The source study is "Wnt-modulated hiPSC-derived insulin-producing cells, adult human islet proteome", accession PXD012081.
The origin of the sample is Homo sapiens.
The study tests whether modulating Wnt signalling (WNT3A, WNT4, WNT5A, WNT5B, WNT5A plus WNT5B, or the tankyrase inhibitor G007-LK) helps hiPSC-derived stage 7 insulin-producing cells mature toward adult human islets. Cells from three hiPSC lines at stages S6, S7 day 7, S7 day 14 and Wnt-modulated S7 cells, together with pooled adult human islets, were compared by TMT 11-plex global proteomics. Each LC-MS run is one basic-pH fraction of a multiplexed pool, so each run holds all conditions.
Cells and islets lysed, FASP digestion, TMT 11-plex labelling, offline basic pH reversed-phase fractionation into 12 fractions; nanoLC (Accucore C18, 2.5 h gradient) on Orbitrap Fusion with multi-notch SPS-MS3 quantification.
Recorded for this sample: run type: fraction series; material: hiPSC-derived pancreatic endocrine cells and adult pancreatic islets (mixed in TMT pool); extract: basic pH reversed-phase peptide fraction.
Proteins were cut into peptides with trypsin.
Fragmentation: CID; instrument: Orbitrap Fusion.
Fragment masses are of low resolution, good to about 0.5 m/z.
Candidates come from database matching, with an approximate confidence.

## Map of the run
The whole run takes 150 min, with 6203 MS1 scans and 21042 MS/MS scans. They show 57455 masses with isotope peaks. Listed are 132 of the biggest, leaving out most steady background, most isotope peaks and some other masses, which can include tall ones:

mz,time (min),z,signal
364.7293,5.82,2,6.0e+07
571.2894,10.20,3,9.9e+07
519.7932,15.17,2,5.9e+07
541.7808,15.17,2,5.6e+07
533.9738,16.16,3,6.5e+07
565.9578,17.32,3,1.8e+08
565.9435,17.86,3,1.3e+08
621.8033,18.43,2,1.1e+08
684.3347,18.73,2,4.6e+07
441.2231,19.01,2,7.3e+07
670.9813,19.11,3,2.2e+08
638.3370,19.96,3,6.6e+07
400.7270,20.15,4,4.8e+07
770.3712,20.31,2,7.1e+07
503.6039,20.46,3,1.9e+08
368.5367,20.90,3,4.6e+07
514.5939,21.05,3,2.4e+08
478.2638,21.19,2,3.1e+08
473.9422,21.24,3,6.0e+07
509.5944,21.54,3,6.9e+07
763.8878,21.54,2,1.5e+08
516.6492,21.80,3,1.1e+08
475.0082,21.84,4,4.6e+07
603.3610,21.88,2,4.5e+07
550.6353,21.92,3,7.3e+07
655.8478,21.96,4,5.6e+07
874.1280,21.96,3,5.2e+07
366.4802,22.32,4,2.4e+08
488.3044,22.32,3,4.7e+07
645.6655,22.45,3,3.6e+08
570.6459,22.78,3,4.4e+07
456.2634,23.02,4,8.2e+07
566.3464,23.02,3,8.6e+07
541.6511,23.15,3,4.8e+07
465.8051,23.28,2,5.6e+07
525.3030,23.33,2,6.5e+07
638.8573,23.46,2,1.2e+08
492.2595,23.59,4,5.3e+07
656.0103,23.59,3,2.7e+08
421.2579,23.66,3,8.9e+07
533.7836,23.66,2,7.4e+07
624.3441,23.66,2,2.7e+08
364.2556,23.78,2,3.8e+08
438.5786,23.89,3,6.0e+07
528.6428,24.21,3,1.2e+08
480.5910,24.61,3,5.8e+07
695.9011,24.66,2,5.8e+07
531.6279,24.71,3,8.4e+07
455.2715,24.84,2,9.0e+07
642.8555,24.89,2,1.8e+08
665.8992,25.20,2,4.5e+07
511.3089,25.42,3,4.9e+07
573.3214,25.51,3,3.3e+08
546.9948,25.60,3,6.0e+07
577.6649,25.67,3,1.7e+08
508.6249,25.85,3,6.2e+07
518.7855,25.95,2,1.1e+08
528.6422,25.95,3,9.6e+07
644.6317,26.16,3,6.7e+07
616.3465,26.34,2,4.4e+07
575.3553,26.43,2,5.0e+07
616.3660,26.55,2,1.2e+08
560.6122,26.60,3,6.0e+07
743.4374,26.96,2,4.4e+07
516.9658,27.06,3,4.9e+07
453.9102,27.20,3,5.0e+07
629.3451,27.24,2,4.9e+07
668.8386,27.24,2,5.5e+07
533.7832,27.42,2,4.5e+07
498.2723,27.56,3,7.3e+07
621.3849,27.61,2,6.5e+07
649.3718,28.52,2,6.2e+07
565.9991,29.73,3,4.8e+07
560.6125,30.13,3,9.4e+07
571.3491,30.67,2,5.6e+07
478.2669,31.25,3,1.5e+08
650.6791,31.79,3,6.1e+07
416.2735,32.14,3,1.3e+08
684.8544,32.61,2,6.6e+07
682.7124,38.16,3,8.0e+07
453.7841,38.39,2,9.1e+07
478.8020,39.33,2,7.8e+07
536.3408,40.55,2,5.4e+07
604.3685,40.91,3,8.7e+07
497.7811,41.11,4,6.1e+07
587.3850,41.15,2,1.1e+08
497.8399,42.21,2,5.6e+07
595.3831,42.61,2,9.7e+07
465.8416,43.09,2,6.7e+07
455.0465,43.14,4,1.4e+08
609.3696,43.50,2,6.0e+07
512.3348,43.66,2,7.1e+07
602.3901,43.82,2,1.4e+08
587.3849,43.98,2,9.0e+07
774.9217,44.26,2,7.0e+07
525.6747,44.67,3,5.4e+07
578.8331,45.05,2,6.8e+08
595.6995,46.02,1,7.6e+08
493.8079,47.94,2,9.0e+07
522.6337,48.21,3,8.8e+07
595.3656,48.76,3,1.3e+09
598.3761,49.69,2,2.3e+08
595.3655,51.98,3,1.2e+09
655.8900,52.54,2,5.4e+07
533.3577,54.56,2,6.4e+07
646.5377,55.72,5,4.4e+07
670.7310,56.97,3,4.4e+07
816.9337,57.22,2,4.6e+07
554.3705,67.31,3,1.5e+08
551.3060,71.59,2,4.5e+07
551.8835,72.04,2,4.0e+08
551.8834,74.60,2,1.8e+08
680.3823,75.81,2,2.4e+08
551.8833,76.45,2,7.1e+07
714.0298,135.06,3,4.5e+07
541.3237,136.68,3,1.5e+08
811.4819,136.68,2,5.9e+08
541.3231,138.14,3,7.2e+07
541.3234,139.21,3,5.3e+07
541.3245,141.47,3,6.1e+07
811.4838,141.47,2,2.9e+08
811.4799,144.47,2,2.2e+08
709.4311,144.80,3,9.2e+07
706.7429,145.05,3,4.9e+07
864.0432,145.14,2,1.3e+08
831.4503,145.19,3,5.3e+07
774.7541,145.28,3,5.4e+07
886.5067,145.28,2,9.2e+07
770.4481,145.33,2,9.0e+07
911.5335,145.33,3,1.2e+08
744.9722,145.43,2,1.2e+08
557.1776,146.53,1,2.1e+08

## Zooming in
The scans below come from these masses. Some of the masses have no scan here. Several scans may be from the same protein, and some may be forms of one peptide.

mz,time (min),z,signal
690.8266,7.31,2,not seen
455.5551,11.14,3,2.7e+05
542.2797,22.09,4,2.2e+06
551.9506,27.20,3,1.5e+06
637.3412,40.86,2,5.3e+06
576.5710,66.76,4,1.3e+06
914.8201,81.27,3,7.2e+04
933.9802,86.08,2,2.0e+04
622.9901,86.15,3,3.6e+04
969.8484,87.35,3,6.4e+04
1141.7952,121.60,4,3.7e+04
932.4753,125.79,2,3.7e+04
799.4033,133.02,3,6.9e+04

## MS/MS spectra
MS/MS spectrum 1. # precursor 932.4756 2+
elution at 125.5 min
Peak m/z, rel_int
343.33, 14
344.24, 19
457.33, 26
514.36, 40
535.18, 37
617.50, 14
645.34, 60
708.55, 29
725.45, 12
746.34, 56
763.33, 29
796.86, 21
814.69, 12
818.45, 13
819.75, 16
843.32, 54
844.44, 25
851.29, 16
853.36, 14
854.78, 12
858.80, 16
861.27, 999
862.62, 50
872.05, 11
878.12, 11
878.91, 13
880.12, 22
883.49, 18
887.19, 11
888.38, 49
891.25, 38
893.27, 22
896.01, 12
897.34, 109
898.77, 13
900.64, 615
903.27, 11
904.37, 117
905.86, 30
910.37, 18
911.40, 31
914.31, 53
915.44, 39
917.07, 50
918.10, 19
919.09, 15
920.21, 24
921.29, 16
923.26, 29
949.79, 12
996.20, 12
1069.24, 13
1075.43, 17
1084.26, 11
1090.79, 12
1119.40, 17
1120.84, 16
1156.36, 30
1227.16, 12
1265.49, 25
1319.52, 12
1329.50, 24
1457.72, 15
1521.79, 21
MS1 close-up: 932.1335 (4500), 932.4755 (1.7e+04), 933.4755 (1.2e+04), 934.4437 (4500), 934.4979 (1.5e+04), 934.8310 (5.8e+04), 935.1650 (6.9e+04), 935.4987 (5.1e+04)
What each peak is: 535.18 y4, 1521.79 y14, 1329.50 b11
Putative IDs: {"[TMT6plex]-LGPEVASLAM[Oxidation]DSLC[Carbamidomethyl]R": "90%"}

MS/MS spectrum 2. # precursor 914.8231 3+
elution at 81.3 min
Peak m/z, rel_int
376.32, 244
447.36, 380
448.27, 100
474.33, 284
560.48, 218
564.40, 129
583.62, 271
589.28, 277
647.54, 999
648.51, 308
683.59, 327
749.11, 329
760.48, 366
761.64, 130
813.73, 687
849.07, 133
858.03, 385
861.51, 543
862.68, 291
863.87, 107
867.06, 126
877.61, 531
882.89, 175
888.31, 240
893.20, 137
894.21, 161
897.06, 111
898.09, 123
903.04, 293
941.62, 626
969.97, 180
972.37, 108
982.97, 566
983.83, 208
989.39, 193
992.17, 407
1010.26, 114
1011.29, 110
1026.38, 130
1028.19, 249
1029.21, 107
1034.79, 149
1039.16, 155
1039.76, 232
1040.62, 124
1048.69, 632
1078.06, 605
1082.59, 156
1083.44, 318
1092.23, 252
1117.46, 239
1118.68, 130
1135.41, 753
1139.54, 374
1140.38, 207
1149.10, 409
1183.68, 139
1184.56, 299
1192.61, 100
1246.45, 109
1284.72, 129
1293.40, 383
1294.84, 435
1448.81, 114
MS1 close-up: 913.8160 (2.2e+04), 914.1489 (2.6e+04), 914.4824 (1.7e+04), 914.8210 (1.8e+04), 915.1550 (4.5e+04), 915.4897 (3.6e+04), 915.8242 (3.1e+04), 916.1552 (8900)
What each peak is: 376.32 y1 +K[TMT6plex], 447.36 y2 +A, 560.48 y3 +I, 647.54 y4 +S, 760.48 y5 +I, 861.51 y6 +T, 1448.81 y11, 858.03 y13^2 +HE, 1078.06 y17^2, 1135.41 y18^2 +D, 1192.61 y19^2 +D, 474.33 b2 +[TMT6plex]-ED, 589.28 b3 +D, 583.62 b8^2, 1294.84 b9 +E, 683.59 b10^2 +A, 749.11 b11^2 +M, 813.73 b12^2 +E, 877.61 b13^2 +Q, 941.62 b14^2 +Q, 992.17 b15^2 +T, 1048.69 b16^2 +I, 1092.23 b17^2 +S, 1039.76 b16-H2O^2, 448.27 y2 isotope, 648.51 y4 isotope, 761.64 y5 isotope, 862.68 y6 isotope
Putative IDs: {"[TMT6plex]-EDDRVAIHEAMEQQTISIAK[TMT6plex]": "99%"}

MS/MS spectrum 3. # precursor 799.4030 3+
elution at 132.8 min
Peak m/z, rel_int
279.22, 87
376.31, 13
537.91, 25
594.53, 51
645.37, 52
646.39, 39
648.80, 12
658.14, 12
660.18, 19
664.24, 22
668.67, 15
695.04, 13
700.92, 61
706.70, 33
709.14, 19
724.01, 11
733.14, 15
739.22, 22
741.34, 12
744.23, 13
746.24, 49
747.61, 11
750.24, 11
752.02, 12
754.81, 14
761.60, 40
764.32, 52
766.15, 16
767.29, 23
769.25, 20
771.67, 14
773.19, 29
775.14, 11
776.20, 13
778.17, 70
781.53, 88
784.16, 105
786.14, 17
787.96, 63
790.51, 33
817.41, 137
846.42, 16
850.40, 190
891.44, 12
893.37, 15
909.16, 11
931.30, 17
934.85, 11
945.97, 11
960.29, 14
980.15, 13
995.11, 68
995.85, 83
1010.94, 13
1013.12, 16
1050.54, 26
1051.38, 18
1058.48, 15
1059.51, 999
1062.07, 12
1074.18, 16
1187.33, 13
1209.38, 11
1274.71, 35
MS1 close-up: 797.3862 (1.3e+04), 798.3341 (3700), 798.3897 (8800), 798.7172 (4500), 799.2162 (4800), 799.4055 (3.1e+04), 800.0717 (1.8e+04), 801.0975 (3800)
What each peak is: 279.22 y2 +PY, 764.32 y4 +K[TMT6plex]Q, 594.53 b8^2, 995.85 b13^2, 1059.51 b14^2 +Q, 1050.54 b14-H2O^2
Putative IDs: {"[TMT6plex]-LGEMWNNLNDSEK[TMT6plex]QPY": "99%"}

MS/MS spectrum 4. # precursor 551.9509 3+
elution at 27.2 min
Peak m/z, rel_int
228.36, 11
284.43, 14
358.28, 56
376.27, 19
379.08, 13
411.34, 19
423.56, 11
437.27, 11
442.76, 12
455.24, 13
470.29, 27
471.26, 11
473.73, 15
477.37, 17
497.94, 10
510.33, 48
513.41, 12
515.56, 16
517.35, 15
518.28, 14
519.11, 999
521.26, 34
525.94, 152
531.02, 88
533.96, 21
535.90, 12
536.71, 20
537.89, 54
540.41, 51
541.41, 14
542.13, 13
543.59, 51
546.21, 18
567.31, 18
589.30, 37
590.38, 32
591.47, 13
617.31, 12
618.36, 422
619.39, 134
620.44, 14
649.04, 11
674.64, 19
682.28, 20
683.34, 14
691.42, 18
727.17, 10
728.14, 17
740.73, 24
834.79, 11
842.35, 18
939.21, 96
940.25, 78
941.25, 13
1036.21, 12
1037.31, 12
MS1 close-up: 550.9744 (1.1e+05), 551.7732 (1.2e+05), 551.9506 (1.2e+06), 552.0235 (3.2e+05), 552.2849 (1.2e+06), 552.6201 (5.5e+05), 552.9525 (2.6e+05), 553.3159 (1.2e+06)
What each peak is: 510.33 y4, 682.28 y6 +DG, 939.21 y8 +PC[Carbamidomethyl], 470.29 y8^2, 519.11 y9^2 +P, 358.28 b2 +[TMT6plex]-GA, 618.36 b4 +PY, 740.73 b12^2, 619.39 b4 isotope
Putative IDs: {"[TMT6plex]-GAPYPPC[Carbamidomethyl]DGVHVR": "99%"}

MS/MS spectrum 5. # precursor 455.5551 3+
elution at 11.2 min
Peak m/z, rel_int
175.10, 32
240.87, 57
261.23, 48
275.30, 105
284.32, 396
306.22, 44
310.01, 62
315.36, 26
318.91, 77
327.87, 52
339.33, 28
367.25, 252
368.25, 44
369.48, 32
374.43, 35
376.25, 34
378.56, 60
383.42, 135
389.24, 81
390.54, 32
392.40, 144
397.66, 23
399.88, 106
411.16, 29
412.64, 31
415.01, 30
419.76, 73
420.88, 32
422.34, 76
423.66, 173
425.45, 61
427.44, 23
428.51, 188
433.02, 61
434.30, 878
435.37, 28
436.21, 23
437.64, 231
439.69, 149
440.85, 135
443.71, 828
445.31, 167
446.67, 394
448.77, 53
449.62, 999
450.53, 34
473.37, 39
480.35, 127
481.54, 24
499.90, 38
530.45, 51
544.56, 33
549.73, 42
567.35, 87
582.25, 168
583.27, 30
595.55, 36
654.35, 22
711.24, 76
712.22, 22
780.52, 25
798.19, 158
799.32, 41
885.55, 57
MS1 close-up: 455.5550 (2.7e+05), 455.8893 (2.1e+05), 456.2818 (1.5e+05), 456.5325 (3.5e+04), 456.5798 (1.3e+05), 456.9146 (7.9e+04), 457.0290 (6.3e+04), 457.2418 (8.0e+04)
What each peak is: 175.10 y1 +R, 306.22 y2 +M, 582.25 y4 +EM[Oxidation], 711.24 y5 +E, 798.19 y6 +S, 399.88 y6^2, 499.90 y8^2 +LS, 367.25 b1 +[TMT6plex]-H, 480.35 b2 +L, 567.35 b3 +S, 284.32 b3^2, 654.35 b4 +S, 327.87 b4^2, 392.40 b5^2 +E, 530.45 b7^2 +EM[Oxidation], 434.30 y7-H2O^2, 275.30 b3-H2O^2, 383.42 b5-H2O^2, 339.33 a1, 449.62 p-H2O^3, 368.25 b1 isotope, 481.54 b2 isotope, 583.27 y4 isotope, 712.22 y5 isotope, 799.32 y6 isotope
Putative IDs: {"[TMT6plex]-HLSSEEM[Oxidation]MR": "95%"}

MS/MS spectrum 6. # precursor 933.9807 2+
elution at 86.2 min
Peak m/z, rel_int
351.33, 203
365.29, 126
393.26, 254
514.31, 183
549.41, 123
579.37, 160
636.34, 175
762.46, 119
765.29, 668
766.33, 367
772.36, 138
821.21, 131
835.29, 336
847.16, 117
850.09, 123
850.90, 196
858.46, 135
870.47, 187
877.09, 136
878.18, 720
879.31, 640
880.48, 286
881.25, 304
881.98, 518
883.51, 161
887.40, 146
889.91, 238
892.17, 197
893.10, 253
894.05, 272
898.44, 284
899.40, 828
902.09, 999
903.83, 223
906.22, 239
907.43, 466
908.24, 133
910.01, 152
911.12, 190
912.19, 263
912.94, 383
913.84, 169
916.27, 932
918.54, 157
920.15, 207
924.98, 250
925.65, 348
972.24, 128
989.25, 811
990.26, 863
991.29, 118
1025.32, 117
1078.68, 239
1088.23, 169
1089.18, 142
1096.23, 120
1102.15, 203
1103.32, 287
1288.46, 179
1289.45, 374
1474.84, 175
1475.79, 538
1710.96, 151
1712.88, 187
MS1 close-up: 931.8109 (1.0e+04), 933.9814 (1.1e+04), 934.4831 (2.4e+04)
What each peak is: 892.17 y8, 989.25 y9 +P, 1288.46 y12 +GEI, 1474.84 y13 +W, 393.26 b1 +[TMT6plex]-Y, 579.37 b2 +W, 636.34 b3 +G, 765.29 b4 +E, 878.18 b5 +I, 365.29 a1, 924.98 p-H2O^2, 925.65 p-NH3^2, 766.33 b4 isotope
Putative IDs: {"[TMT6plex]-YWGEIPISSSQTNR": "99%"}

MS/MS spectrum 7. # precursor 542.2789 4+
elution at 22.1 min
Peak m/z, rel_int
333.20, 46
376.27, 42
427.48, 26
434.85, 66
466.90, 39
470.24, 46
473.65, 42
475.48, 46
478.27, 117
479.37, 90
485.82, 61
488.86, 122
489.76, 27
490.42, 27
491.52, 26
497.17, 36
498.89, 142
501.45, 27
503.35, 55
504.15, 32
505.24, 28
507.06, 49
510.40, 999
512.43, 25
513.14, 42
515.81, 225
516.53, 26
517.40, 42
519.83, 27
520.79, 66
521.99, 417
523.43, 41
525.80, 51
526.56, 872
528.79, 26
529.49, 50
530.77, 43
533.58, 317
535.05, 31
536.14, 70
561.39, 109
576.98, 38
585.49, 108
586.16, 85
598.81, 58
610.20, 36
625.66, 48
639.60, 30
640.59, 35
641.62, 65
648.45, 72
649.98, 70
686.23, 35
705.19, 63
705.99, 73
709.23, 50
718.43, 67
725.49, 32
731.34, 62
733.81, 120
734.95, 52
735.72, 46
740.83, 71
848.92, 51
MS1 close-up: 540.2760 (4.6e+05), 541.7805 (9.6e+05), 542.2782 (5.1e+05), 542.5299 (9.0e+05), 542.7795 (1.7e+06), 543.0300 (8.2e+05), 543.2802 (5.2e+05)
What each peak is: 333.20 y3 +TGR, 470.24 y4 +H, 686.23 y6 +TD, 586.16 y11^2, 521.99 y14^3 +QHQ, 731.34 b4, 498.89 b6^2 +HQ
Putative IDs: {"[TMT6plex]-M[Oxidation]LLQHQAEVNATDHTGR": "99%"}

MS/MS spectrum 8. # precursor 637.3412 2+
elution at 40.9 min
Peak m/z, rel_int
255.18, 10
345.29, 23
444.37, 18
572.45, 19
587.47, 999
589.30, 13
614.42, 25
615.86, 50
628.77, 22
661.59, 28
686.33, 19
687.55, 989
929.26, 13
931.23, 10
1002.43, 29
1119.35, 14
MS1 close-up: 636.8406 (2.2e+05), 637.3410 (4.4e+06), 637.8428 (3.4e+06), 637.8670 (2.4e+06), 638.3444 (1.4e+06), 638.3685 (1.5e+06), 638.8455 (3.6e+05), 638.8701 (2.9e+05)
What each peak is: 587.47 y5, 345.29 b1 +[TMT6plex]-D, 444.37 b2 +V, 572.45 b3 +Q, 687.55 b4 +D, 1002.43 b7 +PFA
Putative IDs: {"[TMT6plex]-DVQDPFAPR": "99%"}

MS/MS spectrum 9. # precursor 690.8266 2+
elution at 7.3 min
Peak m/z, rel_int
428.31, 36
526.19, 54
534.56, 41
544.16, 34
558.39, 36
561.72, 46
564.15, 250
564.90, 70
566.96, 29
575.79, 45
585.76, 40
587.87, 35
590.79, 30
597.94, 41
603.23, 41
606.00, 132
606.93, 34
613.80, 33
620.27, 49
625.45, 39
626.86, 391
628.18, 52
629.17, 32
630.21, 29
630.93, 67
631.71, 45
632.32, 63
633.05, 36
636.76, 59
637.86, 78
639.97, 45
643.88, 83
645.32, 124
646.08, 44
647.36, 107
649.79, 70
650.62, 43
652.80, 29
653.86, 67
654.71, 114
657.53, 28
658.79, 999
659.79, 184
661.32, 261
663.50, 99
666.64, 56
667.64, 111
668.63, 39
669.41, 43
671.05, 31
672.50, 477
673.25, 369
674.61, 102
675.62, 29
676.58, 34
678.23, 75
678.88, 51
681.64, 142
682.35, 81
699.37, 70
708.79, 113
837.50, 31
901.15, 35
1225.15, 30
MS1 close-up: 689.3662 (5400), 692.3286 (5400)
What each peak is: 681.64 p-H2O^2
Putative IDs: {"[TMT6plex]-HLSSEEM[Oxidation]M[Oxidation]R": "90%"}

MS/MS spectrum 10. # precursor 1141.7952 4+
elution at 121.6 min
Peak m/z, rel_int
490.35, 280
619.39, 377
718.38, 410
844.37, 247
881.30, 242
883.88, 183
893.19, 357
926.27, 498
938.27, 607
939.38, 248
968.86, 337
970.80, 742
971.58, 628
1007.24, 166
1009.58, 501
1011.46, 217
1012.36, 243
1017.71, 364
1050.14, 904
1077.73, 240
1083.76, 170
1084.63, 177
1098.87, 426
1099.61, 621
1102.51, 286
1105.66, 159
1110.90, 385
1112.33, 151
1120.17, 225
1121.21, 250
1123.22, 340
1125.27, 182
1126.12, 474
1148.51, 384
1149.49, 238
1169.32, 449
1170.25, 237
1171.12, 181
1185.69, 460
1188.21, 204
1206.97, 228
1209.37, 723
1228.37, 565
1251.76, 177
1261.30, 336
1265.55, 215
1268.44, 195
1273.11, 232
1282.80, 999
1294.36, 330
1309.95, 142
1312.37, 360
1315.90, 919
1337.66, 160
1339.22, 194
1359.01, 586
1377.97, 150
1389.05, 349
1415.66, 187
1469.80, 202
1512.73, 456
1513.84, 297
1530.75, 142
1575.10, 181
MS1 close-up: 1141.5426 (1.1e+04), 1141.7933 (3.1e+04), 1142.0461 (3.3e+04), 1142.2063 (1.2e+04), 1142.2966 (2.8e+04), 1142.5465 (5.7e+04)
What each peak is: 490.35 y3 +GGK[TMT6plex], 619.39 y4 +E, 718.38 y5 +V, 881.30 y6 +Y, 938.27 y7 +G, 1009.58 y8 +A, 1169.32 y9 +C[Carbamidomethyl], 1268.44 y10 +V, 1415.66 y11 +M[Oxidation], 1530.75 y12 +D, 1017.71 y16^2, 1312.37 y21^2, 1007.24 b6, 1512.73 b10, 1148.51 b15^2, 1265.55 b17^2 +PH, 844.37 b17^3, 1339.22 b18^2 +F, 893.19 b18^3, 1389.05 b19^2 +V, 926.27 b19^3, 968.86 b20^3 +Q, 1185.69 b25^3, 1209.37 b26^3 +A, 1228.37 b27^3 +G, 1282.80 b28^3 +Y, 1377.97 b31^3 +VEG, 1188.21 b16-H2O^2, 939.38 y7 isotope, 1170.25 y9 isotope, 1513.84 b10 isotope
Putative IDs: {"[TMT6plex]-ETC[Carbamidomethyl]NC[Carbamidomethyl]LYNIDAK[TMT6plex]PEEPHFVQEDM[Oxidation]VC[Carbamidomethyl]AGYVEGGK[TMT6plex] selected as M+1": "95%"}

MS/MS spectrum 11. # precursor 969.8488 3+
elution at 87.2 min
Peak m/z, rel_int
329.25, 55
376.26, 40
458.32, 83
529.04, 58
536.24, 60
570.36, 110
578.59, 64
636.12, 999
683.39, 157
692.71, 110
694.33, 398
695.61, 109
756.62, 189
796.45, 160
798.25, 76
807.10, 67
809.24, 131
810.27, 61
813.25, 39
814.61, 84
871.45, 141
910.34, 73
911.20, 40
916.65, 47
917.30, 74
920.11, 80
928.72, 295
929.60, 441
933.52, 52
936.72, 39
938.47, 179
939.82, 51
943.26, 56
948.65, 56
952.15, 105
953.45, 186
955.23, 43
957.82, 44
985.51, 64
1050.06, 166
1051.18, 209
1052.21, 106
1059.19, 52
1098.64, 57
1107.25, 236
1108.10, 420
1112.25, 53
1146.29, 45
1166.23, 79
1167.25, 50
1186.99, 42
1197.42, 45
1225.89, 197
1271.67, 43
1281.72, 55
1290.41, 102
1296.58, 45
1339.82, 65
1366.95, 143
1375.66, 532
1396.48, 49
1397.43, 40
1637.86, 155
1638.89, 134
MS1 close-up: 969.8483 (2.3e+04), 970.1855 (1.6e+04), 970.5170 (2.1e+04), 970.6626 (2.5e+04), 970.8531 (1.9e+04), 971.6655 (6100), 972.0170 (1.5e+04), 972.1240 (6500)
What each peak is: 376.26 y1 +K[TMT6plex], 536.24 y2 +C[Carbamidomethyl], 694.33 y4 +GT, 809.24 y5 +D, 938.47 y6 +E, 1396.48 y10, 1637.86 y12 +IQ, 1197.42 y17^2, 1225.89 y18^2 +G, 1290.41 y19^2 +E, 329.25 b1 +[TMT6plex]-V, 458.32 b2 +E, 529.04 b6^2, 578.59 b7^2 +V, 636.12 b8^2 +D, 692.71 b9^2 +I, 756.62 b10^2 +Q, 807.10 b11^2 +T, 871.45 b12^2 +E, 985.51 b14^2 +DL, 1050.06 b15^2 +E, 920.11 b13-H2O^2, 1098.64 b16-H2O^2, 810.27 y5 isotope, 1397.43 y10 isotope, 1638.89 y12 isotope
Putative IDs: {"[TMT6plex]-VEGPSK[TMT6plex]VDIQTEDLEDGTC[Carbamidomethyl]K[TMT6plex]": "99%"}

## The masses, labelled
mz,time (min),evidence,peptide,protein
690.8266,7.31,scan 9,[TMT6plex]-HLSSEEM[Oxidation]M[Oxidation]R,TCEAL5 (or a close relative)
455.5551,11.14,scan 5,[TMT6plex]-HLSSEEM[Oxidation]MR,TCEAL5 (or a close relative)
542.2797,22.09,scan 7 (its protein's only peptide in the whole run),[TMT6plex]-M[Oxidation]LLQHQAEVNATDHTGR,ANKRD52 (rests on one peptide)
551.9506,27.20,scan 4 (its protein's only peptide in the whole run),[TMT6plex]-GAPYPPC[Carbamidomethyl]DGVHVR,GCNT1 (rests on one peptide)
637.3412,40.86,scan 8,[TMT6plex]-DVQDPFAPR,TCEAL5 (or a close relative)
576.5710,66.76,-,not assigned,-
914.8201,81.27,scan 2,[TMT6plex]-EDDRVAIHEAMEQQTISIAK[TMT6plex],MCM5
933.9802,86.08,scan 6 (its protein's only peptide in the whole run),[TMT6plex]-YWGEIPISSSQTNR,SUPT7L (rests on one peptide)
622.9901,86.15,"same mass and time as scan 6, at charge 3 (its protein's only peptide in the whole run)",[TMT6plex]-YWGEIPISSSQTNR,SUPT7L (rests on one peptide)
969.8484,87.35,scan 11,[TMT6plex]-VEGPSK[TMT6plex]VDIQTEDLEDGTC[Carbamidomethyl]K[TMT6plex],FLNB
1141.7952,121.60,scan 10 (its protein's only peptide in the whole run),[TMT6plex]-ETC[Carbamidomethyl]NC[Carbamidomethyl]LYNIDAK[TMT6plex]PEEPHFVQEDM[Oxidation]VC[Carbamidomethyl]AGYVEGGK[TMT6plex] selected as M+1,PRSS8 (rests on one peptide)
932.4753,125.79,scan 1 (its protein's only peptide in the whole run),[TMT6plex]-LGPEVASLAM[Oxidation]DSLC[Carbamidomethyl]R,PPOX (rests on one peptide)
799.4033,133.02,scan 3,[TMT6plex]-LGEMWNNLNDSEK[TMT6plex]QPY,HMGB3

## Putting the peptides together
- Scans 5, 8 and 9: 2 peptides of Transcription elongation factor A protein-like 5 (TCEAL5, Q5H9L2). These scans cover residues 139-147 and 174-182 of its 206 residues. Each could also come from a close relative.